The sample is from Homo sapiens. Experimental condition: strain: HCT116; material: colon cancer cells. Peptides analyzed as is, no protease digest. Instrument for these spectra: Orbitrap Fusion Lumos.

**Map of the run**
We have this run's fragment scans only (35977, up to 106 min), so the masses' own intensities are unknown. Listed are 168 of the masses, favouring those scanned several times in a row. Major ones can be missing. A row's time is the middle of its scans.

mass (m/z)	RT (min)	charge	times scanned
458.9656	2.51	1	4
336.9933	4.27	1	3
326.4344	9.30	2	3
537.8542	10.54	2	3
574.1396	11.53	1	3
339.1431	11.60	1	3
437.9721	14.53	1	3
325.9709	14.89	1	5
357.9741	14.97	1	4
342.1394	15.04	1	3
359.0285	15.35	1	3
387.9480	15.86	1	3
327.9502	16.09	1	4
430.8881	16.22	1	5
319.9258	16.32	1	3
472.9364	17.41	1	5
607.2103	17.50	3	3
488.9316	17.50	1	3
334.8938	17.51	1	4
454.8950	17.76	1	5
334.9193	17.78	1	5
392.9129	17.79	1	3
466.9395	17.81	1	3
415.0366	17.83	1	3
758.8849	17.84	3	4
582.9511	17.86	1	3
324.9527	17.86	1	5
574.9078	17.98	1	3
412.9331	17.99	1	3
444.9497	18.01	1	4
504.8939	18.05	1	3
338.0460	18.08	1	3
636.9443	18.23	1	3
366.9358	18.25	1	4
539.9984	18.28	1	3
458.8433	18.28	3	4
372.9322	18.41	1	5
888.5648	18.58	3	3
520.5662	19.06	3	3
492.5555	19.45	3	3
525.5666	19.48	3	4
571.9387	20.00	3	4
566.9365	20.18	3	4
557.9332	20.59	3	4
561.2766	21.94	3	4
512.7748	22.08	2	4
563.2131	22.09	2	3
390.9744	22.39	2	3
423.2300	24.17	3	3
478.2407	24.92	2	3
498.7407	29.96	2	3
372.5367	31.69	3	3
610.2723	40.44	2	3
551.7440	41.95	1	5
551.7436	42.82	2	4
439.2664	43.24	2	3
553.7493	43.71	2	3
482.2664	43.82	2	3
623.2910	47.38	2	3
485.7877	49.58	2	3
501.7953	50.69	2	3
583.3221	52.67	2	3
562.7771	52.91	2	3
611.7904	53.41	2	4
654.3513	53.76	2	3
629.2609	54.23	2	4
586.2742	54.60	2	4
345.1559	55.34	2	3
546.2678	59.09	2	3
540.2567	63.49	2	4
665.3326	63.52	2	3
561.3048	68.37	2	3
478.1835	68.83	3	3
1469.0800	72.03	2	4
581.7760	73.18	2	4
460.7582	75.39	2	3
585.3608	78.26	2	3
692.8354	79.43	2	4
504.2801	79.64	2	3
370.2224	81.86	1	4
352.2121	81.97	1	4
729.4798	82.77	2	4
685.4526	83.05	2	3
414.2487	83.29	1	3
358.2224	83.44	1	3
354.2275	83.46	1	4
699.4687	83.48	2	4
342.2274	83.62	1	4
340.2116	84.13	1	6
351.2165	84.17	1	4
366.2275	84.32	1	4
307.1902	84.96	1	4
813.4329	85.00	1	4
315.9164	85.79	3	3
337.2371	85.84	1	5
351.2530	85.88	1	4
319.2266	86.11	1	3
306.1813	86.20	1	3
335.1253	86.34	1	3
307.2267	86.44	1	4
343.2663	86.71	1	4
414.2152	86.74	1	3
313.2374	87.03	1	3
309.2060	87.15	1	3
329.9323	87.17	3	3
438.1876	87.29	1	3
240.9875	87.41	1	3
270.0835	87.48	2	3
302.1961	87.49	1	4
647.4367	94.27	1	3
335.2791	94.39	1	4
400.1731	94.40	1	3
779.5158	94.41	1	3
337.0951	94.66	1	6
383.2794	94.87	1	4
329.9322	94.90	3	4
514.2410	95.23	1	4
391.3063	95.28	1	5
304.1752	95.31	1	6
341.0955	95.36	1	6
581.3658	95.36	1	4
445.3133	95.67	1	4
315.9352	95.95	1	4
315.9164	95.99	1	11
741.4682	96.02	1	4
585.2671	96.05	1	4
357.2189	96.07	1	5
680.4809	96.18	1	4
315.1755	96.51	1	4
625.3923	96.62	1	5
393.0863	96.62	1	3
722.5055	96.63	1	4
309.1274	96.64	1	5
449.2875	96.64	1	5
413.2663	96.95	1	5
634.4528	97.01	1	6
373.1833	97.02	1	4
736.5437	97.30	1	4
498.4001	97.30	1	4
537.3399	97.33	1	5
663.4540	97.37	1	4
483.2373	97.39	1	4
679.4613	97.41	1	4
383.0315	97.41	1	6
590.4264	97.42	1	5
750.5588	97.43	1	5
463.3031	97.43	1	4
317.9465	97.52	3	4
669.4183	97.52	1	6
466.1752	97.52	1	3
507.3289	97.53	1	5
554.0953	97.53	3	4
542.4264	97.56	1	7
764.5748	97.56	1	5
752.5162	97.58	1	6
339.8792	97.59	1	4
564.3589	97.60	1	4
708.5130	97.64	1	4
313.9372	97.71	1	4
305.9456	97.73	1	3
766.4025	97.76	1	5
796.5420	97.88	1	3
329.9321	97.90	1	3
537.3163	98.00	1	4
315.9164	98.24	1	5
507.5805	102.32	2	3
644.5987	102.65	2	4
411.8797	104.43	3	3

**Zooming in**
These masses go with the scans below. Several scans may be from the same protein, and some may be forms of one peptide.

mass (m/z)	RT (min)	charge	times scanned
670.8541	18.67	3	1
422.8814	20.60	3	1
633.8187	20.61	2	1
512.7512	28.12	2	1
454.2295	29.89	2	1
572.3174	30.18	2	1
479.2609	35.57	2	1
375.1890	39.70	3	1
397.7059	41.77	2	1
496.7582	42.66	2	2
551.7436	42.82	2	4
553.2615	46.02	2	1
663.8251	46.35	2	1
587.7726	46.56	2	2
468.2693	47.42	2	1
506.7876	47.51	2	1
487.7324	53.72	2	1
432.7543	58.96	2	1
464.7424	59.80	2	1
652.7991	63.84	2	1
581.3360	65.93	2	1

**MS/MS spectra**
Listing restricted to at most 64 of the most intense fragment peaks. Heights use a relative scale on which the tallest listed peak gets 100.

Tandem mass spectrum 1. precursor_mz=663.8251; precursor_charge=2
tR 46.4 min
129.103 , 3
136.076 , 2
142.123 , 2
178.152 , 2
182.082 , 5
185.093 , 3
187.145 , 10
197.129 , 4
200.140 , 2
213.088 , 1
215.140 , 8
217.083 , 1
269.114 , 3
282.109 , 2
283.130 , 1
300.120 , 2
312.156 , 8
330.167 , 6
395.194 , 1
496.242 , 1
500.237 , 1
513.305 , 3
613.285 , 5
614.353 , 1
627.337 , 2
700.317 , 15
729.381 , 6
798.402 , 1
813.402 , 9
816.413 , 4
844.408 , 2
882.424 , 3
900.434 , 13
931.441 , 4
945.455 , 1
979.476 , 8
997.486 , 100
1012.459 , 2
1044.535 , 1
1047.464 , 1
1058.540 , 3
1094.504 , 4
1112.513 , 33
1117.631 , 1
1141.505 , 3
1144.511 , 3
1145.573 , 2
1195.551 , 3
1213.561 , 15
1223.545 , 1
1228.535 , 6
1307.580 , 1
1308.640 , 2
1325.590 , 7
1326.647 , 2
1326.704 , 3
Interpreted peaks:
182.082,y1
269.114,y2
613.285,y5
700.317,y6
813.402,y7
900.434,y8
997.486,y9
1112.513,y10
1213.561,y11
215.140,b2
330.167,b3
627.337,b6
1058.540,b10
1145.573,b11
882.424,y8-H2O
979.476,y9-H2O
1094.504,y10-H2O
1195.551,y11-H2O
197.129,b2-H2O
312.156,b3-H2O
496.242,b5-H2O
187.145,a2
1326.647,p
185.093,internal PS
213.088,internal DP
217.083,internal TD
282.109,internal DPS-H2O
300.120,internal DPS
513.305,internal PSLSK
614.353,internal PSLSKT
136.076,imm. Y
Suggested sequence: ITDPSLSKTDSY (99%)

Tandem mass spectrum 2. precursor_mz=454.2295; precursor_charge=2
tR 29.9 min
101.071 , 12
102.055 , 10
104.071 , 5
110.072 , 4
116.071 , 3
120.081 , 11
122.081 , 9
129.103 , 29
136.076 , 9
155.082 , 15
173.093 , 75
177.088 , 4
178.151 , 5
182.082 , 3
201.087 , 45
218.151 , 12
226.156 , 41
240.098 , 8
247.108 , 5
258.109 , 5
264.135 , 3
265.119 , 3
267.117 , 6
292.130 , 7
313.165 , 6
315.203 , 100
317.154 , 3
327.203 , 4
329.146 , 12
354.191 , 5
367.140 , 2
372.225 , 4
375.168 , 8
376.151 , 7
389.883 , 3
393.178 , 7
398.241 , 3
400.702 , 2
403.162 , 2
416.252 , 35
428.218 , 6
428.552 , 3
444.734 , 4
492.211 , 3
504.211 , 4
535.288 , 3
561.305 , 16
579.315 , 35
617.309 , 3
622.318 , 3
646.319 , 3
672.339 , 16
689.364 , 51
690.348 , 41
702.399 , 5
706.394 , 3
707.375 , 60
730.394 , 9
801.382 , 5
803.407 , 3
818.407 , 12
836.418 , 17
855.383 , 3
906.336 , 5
Interpreted peaks:
218.151,y2
315.203,y3
416.252,y4
579.315,y5
707.375,y6
354.191,y6(2+)
836.418,y7
201.087,b2
329.146,b3
492.211,b4
818.407,b7
398.241,y4-H2O
561.305,y5-H2O
689.364,y6-H2O
690.348,y6-NH3
801.382,b7-NH3
400.702,b7-H2O(2+)
173.093,a2
226.156,internal PK
240.098,internal EQ-H2O
247.108,internal YT-H2O
258.109,internal EQ
264.135,internal QY-CO
265.119,internal YT
292.130,internal QY
327.203,internal TPK
375.168,internal QYT-H2O
393.178,internal QYT
101.071,imm. Q
102.055,imm. E
136.076,imm. Y
Suggested sequence: AEQYTPKA (99%)

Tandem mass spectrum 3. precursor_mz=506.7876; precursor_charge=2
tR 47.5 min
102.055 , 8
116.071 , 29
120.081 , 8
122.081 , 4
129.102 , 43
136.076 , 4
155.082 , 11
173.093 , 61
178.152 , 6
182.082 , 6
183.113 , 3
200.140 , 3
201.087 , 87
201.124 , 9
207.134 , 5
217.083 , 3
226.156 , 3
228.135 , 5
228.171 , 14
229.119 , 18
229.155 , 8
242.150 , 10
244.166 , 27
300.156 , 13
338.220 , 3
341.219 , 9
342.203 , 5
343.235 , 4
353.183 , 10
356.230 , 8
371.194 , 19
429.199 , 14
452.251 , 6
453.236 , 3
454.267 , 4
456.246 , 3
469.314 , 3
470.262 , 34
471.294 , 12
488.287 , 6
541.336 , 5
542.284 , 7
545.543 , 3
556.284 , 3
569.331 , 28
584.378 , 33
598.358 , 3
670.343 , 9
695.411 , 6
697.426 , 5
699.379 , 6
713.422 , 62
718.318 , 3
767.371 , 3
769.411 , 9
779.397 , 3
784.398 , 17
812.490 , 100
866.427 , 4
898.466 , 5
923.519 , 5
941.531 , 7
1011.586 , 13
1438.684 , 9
Interpreted peaks:
116.071,y1
244.166,y2
343.235,y3
471.294,y4
584.378,y5
713.422,y6
812.490,y7
941.531,y8
201.087,b2
300.156,b3
429.199,b4
542.284,b5
670.343,b6
769.411,b7
226.156,y2-H2O
454.267,y4-NH3
695.411,y6-H2O
923.519,y8-H2O
173.093,a2
200.140,internal QV-CO
201.124,internal EV-CO
228.135,internal QV
228.171,internal VK
229.119,internal EV
242.150,internal IQ
341.219,internal IQV
342.203,internal VEI
353.183,internal EIQ-H2O
356.230,internal QVK
371.194,internal EIQ
469.314,internal IQVK
470.262,internal VEIQ
102.055,imm. E
Suggested sequence: AEVEIQVKP (99%)

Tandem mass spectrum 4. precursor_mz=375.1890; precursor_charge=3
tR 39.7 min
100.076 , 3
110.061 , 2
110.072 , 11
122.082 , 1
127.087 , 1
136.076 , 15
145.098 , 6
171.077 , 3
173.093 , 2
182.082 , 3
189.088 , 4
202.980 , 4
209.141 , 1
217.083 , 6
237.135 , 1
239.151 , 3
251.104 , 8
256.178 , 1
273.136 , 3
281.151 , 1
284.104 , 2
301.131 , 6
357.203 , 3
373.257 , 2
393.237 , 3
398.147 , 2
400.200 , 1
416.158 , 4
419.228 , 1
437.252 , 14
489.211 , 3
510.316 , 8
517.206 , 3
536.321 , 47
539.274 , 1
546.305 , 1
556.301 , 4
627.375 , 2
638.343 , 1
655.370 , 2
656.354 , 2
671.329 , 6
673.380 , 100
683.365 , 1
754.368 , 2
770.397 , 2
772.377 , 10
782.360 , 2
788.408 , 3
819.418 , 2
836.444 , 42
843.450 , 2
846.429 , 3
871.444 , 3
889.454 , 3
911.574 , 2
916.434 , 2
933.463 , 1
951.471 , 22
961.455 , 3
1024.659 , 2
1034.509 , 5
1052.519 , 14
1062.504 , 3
Interpreted peaks:
182.082,y1
281.151,y2
437.252,y3
536.321,y4
673.380,y5
836.444,y6
951.471,y7
1052.519,y8
173.093,b2
656.354,y5-NH3
819.418,y6-NH3
933.463,y7-H2O
1034.509,y8-H2O
145.098,a2
189.088,internal TD-CO
209.141,internal HV-CO
217.083,internal TD
237.135,internal HV
256.178,internal VR
273.136,internal YH-CO
301.131,internal YH
393.237,internal HVR
400.200,internal YHV
416.158,internal DYH
517.206,internal TDYH
556.301,internal YHVR
110.072,imm. H
136.076,imm. Y
Suggested sequence: ATDYHVRVY (99%)

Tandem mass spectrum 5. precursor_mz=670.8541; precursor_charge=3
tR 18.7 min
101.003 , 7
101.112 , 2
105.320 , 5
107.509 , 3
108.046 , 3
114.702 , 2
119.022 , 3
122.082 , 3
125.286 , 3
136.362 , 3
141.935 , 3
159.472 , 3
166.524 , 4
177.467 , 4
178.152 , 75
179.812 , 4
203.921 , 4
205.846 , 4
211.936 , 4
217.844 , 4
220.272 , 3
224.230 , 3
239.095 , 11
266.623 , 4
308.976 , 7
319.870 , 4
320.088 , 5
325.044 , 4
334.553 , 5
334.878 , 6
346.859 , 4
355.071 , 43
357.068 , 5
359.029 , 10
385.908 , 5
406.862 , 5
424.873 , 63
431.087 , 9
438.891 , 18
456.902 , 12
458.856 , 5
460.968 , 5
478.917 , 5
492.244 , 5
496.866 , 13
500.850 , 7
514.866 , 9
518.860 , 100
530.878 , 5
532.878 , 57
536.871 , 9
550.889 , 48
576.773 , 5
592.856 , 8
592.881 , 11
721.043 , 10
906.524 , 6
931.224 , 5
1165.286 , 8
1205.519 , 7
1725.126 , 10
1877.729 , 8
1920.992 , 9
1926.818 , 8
Interpreted peaks: none
Suggested sequence: no confident match

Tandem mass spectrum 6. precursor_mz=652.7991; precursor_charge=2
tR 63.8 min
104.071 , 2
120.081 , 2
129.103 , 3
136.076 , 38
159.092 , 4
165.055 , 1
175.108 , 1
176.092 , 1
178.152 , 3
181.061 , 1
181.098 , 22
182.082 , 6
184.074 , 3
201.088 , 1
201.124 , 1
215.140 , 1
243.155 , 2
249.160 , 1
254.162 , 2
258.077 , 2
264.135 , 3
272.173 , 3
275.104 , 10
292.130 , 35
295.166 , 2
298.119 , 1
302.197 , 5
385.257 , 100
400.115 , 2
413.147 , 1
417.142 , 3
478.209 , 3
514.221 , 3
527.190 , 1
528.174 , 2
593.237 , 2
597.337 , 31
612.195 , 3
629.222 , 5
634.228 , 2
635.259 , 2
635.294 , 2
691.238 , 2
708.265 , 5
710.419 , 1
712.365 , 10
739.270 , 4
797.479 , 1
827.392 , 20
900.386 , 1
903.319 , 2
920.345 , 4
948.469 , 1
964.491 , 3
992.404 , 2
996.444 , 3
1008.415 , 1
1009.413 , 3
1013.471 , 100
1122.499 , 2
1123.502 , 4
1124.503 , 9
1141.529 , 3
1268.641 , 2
Interpreted peaks:
385.257,y3
597.337,y5
712.365,y6
827.392,y7
1013.471,y8
1141.529,y9
292.130,b2
478.209,b3
593.237,b4
708.265,b5
920.345,b7
996.444,y8-NH3
1124.503,y9-NH3
275.104,b2-NH3
691.238,b5-NH3
903.319,b7-NH3
264.135,a2
254.162,internal PR
417.142,internal WDD
136.076,imm. Y
159.092,imm. W
Suggested sequence: YQWDDPDPRL (99%)

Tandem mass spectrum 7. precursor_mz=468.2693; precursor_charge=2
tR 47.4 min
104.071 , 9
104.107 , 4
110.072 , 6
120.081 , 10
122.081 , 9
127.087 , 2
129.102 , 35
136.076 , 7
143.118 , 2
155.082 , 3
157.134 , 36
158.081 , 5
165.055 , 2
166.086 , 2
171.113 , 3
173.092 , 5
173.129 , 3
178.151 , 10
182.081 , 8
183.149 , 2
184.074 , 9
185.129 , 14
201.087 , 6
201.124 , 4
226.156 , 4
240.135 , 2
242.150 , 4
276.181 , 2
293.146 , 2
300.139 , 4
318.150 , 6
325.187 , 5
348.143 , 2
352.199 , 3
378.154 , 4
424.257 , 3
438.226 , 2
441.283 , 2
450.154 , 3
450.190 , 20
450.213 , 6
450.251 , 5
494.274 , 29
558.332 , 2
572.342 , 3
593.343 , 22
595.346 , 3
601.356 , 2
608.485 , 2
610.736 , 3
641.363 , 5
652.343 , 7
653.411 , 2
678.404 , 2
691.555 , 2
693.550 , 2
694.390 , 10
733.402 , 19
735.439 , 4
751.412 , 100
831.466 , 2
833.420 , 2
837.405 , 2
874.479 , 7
Interpreted peaks:
494.274,y4
593.343,y5
694.390,y6
751.412,y7
185.129,b2
242.150,b3
733.402,y7-H2O
325.187,b4-H2O
424.257,b5-H2O
157.134,a2
143.118,internal LG-CO
171.113,internal LG
173.129,internal TV-CO
201.124,internal TV
136.076,imm. Y
Suggested sequence: ALGTVGYRV (90%)

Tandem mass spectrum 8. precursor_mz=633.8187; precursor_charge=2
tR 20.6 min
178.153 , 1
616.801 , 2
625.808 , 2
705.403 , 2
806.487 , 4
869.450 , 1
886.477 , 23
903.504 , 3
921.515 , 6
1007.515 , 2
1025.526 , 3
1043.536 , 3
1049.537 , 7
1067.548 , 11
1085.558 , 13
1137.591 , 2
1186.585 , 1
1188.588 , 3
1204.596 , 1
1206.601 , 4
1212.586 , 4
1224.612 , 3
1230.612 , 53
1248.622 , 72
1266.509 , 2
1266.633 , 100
Interpreted peaks:
806.487,y5
921.515,y6
1137.591,y8
1085.558,b8
903.504,y6-H2O
1067.548,b8-H2O
1266.633,p
Suggested sequence: ETDDRRRRY (90%)

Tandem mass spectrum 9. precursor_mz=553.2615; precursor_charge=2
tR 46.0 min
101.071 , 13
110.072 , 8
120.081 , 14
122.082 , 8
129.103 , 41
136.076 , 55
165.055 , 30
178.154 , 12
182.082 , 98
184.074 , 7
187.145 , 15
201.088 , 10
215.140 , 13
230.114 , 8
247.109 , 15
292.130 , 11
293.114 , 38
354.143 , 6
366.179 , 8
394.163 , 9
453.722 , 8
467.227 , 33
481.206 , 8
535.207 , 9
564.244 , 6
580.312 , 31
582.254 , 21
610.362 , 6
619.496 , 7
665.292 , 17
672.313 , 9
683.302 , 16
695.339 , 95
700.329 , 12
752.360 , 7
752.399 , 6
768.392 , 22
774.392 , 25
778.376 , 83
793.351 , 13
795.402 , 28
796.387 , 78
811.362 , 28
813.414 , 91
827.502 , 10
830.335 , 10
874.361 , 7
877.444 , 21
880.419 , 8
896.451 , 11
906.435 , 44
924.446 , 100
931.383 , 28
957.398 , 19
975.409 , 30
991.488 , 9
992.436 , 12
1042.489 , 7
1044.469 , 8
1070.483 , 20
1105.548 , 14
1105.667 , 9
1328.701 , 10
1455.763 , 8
Interpreted peaks:
182.082,y1
992.436,y8
215.140,b2
467.227,b4
580.312,b5
695.339,b6
796.387,b7
924.446,b8
292.130,y2-H2O
293.114,y2-NH3
394.163,y3-NH3
874.361,y7-NH3
975.409,y8-NH3
778.376,b7-H2O
906.435,b8-H2O
453.722,b8-H2O(2+)
187.145,a2
768.392,a7
896.451,a8
230.114,internal TQ
354.143,internal TDH
366.179,internal DHL
481.206,internal DHLD
101.071,imm. Q
110.072,imm. H
136.076,imm. Y
Suggested sequence: ITDHLDTQY (99%)

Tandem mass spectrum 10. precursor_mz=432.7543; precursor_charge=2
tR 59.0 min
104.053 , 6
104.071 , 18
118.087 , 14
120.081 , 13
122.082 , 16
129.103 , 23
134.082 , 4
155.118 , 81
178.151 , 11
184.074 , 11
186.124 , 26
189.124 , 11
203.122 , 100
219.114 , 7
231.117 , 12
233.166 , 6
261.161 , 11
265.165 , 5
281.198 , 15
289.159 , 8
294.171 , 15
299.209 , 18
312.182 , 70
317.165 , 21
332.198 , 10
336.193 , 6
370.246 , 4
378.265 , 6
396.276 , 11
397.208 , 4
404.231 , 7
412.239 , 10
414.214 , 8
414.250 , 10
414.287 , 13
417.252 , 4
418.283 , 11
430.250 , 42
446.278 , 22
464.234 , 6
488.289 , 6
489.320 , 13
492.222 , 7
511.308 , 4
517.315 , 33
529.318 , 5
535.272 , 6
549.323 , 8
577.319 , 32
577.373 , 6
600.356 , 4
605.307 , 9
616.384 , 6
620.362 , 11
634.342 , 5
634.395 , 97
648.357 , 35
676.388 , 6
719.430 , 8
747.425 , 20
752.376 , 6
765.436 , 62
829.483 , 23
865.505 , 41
Interpreted peaks:
118.087,y1
189.124,y2
336.193,y3
577.373,y5
634.395,y6
765.436,y7
231.117,b2
529.318,b5
265.165,b5(2+)
676.388,b6
747.425,b7
511.308,b5-H2O
203.122,a2
719.430,a7
299.209,internal GKI
317.165,internal MGK
332.198,internal IFA
430.250,internal MGKI
446.278,internal GKIF
104.053,imm. M
120.081,imm. F
Suggested sequence: VMGKIFAV (99%)

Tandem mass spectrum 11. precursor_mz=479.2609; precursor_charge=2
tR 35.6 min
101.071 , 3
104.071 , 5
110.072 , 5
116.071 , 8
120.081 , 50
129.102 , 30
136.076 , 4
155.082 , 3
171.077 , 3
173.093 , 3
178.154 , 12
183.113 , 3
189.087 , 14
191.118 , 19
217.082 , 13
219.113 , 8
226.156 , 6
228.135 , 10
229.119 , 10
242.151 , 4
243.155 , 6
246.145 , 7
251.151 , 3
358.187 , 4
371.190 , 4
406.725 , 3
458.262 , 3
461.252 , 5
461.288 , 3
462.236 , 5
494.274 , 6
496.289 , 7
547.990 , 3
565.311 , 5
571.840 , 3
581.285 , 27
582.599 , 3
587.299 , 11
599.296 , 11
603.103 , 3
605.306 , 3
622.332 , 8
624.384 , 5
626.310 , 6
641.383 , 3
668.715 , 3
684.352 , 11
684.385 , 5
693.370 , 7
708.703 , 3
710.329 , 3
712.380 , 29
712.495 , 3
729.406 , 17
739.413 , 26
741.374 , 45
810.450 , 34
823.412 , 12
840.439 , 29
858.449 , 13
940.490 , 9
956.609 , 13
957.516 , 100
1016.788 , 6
Interpreted peaks:
246.145,y2
496.289,y4
624.384,y5
739.413,y6
810.450,y7
219.113,b2
462.236,b4
599.296,b5
712.380,b6
840.439,b7
228.135,y2-H2O
229.119,y2-NH3
581.285,b5-H2O
823.412,b7-NH3
191.118,a2
684.385,a6
957.516,p
494.274,internal DKHI
101.071,imm. Q
110.072,imm. H
120.081,imm. F
Suggested sequence: FADKHIQV (99%)

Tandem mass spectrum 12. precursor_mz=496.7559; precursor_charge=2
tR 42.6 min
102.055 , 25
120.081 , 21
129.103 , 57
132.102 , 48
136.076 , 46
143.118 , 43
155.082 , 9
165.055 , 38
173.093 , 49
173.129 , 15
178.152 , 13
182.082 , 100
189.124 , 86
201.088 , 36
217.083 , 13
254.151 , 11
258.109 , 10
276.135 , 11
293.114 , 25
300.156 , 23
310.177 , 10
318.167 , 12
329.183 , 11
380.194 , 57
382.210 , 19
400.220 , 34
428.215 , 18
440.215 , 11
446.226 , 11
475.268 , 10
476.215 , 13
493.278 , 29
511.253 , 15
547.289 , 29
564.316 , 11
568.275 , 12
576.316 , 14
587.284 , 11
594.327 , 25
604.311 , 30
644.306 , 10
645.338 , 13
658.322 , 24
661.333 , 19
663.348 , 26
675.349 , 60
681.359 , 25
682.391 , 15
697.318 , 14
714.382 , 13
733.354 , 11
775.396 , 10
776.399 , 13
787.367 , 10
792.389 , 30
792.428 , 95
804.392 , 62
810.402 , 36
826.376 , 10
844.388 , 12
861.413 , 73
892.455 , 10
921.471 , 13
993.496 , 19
Interpreted peaks:
132.102,y1
189.124,y2
318.167,y3
446.226,y4
792.428,y7
921.471,y8
201.088,b2
329.183,b3
400.220,b4
547.289,b5
675.349,b6
804.392,b7
861.413,b8
300.156,y3-H2O
428.215,y4-H2O
775.396,y7-NH3
382.210,b4-H2O
658.322,b6-NH3
787.367,b7-NH3
844.388,b8-NH3
173.093,a2
776.399,a7
258.109,internal QE
276.135,internal FQ
475.268,internal KAFQ
476.215,internal AFQE
102.055,imm. E
120.081,imm. F
Suggested sequence: AEKAFQEGI (99%)

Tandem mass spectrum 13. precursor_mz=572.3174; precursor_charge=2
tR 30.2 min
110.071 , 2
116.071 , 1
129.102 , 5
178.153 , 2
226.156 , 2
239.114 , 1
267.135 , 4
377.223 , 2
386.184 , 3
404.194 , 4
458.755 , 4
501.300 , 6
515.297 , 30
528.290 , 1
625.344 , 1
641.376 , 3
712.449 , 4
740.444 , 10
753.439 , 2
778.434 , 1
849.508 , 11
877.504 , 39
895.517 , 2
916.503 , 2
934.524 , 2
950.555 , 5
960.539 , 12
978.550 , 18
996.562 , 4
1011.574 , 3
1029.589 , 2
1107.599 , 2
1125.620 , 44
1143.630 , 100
Interpreted peaks:
267.135,y2
404.194,y3
528.290,b4
641.376,b5
740.444,b6
877.504,b7
978.550,b8
386.184,y3-H2O
960.539,b8-H2O
712.449,a6
849.508,a7
950.555,a8
1143.630,p
110.071,imm. H
Suggested sequence: RNKEIVHTF (99%)

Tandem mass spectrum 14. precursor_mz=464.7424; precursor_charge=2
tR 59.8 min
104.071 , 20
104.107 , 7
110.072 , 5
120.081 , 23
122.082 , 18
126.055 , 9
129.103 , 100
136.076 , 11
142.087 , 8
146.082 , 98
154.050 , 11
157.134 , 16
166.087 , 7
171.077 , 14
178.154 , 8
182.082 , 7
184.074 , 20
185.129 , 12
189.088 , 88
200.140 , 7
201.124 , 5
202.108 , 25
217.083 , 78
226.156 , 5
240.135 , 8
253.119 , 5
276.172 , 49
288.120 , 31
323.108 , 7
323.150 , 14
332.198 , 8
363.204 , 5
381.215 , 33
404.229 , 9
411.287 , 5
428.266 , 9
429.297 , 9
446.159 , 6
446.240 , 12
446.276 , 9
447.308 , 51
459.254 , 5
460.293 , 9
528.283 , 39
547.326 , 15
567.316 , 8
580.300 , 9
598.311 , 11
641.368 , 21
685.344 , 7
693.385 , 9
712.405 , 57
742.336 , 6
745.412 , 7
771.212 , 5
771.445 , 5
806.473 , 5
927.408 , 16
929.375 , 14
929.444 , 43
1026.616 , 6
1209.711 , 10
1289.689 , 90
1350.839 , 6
Interpreted peaks:
166.087,y1
253.119,y2
381.215,y3
528.283,y4
641.368,y5
712.405,y6
217.083,b2
288.120,b3
363.204,y3-H2O
189.088,a2
332.198,internal ALF
460.293,internal ALFK
120.081,imm. F
Suggested sequence: SEALFKSF (99%)

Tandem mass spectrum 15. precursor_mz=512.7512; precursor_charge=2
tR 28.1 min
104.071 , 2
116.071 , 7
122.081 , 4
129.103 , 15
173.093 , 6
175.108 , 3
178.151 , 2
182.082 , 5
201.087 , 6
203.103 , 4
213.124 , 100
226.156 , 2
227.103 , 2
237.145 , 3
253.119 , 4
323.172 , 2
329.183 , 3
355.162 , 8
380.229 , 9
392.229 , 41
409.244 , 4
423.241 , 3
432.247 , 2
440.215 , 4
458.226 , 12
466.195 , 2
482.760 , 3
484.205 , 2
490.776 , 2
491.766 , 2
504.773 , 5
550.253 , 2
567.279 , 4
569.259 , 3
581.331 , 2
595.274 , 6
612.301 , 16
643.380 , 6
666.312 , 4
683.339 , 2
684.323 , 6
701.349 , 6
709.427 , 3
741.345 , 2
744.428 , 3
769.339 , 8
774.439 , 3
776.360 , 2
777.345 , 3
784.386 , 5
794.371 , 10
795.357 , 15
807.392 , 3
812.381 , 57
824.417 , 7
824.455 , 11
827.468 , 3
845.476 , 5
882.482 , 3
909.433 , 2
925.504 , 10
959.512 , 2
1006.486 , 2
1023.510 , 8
Interpreted peaks:
116.071,y1
213.124,y2
567.279,y5
824.417,y7
201.087,b2
329.183,b3
458.226,b4
684.323,b6
812.381,b7
909.433,b8
323.172,y3-H2O
550.253,y5-NH3
807.392,y7-NH3
440.215,b4-H2O
666.312,b6-H2O
794.371,b7-H2O
795.357,b7-NH3
173.093,a2
784.386,a7
227.103,internal EP
355.162,internal PEQ
484.205,internal EPEQ
Suggested sequence: AEKEPEQPP (99%)

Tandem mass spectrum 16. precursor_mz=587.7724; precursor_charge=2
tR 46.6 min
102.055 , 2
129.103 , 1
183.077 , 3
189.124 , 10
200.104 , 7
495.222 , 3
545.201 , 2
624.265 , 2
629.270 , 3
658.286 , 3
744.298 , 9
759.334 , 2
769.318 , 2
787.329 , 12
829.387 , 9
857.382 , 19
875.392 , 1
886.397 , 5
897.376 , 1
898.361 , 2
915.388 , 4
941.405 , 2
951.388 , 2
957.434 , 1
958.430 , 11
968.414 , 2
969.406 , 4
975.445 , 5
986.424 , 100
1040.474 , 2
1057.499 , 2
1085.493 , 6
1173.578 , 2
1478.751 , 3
Interpreted peaks:
189.124,y2
975.445,y8
200.104,b2
629.270,b5
744.298,b6
857.382,b7
986.424,b8
1085.493,b9
957.434,y8-H2O
183.077,b2-NH3
968.414,b8-H2O
969.406,b8-NH3
829.387,a7
958.430,a8
1057.499,a9
495.222,internal EHDL
545.201,internal YEHD
102.055,imm. E
Suggested sequence: AQYEHDLEVA (99%)

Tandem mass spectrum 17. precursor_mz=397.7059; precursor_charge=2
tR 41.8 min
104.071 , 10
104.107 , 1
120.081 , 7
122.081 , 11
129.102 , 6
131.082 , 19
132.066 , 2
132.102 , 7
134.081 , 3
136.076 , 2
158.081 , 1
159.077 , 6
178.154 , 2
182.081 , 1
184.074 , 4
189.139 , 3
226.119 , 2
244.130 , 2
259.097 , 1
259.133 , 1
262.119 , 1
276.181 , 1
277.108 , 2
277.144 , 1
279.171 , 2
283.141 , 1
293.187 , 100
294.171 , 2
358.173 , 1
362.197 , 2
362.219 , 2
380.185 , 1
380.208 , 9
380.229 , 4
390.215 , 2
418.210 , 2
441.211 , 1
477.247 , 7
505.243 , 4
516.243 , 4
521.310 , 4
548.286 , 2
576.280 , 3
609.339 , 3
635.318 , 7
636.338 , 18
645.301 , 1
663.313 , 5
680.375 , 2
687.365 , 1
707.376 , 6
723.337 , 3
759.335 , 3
Interpreted peaks:
132.102,y1
279.171,y2
521.310,y5
636.338,y6
707.376,y7
159.077,b2
516.243,b6
663.313,b7
441.211,b5-H2O
645.301,b7-H2O
131.082,a2
635.318,a7
262.119,internal GGF
358.173,internal DKGG
390.215,internal KGGF
120.081,imm. F
Suggested sequence: SADKGGFL (99%)

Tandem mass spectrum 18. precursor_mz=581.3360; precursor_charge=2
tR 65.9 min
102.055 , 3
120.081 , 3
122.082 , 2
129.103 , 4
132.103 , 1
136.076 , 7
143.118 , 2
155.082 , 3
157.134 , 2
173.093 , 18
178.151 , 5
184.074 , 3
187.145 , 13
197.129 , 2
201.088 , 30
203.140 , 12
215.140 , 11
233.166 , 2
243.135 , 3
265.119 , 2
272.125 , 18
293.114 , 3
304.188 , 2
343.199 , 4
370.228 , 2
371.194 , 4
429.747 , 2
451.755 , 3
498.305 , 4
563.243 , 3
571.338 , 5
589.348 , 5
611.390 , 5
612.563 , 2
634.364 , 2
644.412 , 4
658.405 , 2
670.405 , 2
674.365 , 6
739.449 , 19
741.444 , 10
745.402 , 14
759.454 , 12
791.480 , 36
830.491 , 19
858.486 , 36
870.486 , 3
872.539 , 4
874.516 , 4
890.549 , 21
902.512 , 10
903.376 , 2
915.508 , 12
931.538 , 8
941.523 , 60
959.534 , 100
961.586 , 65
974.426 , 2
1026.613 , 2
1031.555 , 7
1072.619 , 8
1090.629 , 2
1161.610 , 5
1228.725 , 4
Interpreted peaks:
203.140,y2
304.188,y3
644.412,y6
791.480,y7
890.549,y8
961.586,y9
1090.629,y10
201.088,b2
272.125,b3
371.194,b4
674.365,b6
745.402,b7
858.486,b8
429.747,b8(2+)
959.534,b9
1072.619,b10
872.539,y8-H2O
941.523,b9-H2O
173.093,a2
343.199,a4
830.491,a8
931.538,a9
187.145,internal IT-CO
197.129,internal IT-H2O
215.140,internal IT
102.055,imm. E
120.081,imm. F
Suggested sequence: AEAVFRAITIA (99%)

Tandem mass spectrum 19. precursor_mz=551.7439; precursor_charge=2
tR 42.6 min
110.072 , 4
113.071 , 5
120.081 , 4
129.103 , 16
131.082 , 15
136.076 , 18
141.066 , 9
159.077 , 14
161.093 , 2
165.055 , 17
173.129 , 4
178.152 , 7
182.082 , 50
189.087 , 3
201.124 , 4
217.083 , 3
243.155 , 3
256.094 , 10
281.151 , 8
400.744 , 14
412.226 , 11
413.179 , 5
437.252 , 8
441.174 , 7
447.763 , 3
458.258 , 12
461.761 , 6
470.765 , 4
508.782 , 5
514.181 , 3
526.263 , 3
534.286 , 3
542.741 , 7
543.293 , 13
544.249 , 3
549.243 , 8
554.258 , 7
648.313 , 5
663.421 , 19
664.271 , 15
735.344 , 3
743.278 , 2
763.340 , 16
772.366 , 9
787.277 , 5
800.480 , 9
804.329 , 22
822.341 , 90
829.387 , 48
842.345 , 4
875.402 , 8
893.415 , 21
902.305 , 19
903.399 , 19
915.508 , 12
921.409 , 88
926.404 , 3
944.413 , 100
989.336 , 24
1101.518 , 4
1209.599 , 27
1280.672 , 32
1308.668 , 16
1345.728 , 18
Interpreted peaks:
182.082,y1
281.151,y2
772.366,y6
829.387,y7
944.413,y8
159.077,b2
544.249,b6
822.341,b8
921.409,b9
926.404,y8-H2O
141.066,b2-H2O
256.094,b3-H2O
804.329,b8-H2O
903.399,b9-H2O
131.082,a2
893.415,a9
542.741,p-H2O(2+)
217.083,internal TD
136.076,imm. Y
Suggested sequence: GTDGGRYDVY (99%)
Probable co-eluting peptide: STDHIIRVY, charge 2, m/z 552.30; its peaks: b2 189.087, y3 437.252, b4 441.174, b5 554.258, y5 663.421, y6 800.480, y7 915.508

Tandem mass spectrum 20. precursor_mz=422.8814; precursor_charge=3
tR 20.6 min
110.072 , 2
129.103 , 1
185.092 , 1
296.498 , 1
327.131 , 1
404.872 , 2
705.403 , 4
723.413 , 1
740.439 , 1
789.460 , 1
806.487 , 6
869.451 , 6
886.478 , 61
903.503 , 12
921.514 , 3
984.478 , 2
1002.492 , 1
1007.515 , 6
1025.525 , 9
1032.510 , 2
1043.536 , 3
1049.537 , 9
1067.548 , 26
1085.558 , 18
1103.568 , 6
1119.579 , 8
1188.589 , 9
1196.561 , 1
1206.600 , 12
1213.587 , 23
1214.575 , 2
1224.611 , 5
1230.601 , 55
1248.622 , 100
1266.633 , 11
Same neutral mass as scan 8, at another charge and at about the same time. The peaks in common include scan 8's b8, y5 and y6.
Interpreted peaks:
806.487,y5
921.514,y6
1085.558,b8
789.460,y5-NH3
903.503,y6-H2O
1119.579,y8-H2O
1067.548,b8-H2O
1266.633,p
Suggested sequence: ETDDRRRRY (90%)

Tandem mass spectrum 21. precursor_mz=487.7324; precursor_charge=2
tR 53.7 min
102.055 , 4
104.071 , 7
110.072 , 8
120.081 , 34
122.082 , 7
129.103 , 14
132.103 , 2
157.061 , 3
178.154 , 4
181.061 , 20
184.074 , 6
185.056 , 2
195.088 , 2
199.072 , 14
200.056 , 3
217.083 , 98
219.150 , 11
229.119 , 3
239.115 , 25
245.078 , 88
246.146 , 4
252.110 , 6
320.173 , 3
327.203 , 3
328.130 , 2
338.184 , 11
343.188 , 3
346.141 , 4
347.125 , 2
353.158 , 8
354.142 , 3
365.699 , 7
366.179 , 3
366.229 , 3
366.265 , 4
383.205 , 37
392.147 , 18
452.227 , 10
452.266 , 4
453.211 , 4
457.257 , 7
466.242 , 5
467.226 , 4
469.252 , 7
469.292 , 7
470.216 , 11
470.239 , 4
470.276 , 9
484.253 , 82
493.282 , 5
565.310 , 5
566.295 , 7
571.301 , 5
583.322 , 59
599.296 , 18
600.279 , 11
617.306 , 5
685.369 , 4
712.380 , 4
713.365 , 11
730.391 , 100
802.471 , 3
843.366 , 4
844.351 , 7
Interpreted peaks:
132.103,y1
246.146,y2
383.205,y3
484.253,y4
583.322,y5
730.391,y6
365.699,y6(2+)
245.078,b2
392.147,b3
843.366,b7
229.119,y2-NH3
366.179,y3-NH3
466.242,y4-H2O
467.226,y4-NH3
565.310,y5-H2O
566.295,y5-NH3
712.380,y6-H2O
713.365,y6-NH3
217.083,a2
239.115,internal TH
252.110,internal HN
320.173,internal VTH-H2O
338.184,internal VTH
353.158,internal THN
452.227,internal VTHN
102.055,imm. E
110.072,imm. H
120.081,imm. F
Suggested sequence: DEFVTHNL (99%)

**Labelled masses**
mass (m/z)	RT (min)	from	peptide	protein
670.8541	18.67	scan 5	unlabelled	-
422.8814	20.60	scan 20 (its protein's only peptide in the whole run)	ETDDRRRRY	LENG1 (rests on one peptide)
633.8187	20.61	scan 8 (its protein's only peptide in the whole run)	ETDDRRRRY	LENG1 (rests on one peptide)
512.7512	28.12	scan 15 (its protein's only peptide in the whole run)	AEKEPEQPP	LPCAT1 (rests on one peptide)
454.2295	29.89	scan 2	AEQYTPKA	FASN
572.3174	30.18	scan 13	RNKEIVHTF	WDR36
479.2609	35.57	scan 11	FADKHIQV	SNRNP200
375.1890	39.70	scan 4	ATDYHVRVY	FNDC3B
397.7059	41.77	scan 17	SADKGGFL	BAZ1B
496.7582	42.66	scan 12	AEKAFQEGI	BAZ1B
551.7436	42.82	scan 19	GTDGGRYDVY	SEC23IP
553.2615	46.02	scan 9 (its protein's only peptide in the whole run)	ITDHLDTQY	ZZEF1 (rests on one peptide)
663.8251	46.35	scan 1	ITDPSLSKTDSY	BIRC6
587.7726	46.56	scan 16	AQYEHDLEVA	RAN
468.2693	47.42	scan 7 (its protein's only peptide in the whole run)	ALGTVGYRV	DPM3 (rests on one peptide)
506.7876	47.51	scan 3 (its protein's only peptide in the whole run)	AEVEIQVKP	CLSTN3 (rests on one peptide)
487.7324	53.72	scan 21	DEFVTHNL	ADH5
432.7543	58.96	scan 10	VMGKIFAV	KLHL8
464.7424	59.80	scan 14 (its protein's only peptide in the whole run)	SEALFKSF	MLLT3 (rests on one peptide)
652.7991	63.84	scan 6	YQWDDPDPRL	FASN
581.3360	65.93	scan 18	AEAVFRAITIA	CRMP1 (or a close relative)

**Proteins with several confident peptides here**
- Scans 2 and 6: 2 peptides of Fatty acid synthase (FASN, P49327). These scans cover residues 959-968 and 2430-2437 of its 2511 residues.
- Scans 12 and 17: 2 peptides of Tyrosine-protein kinase BAZ1B (BAZ1B, Q9UIG0). These scans cover residues 642-649 and 883-891 of its 1483 residues.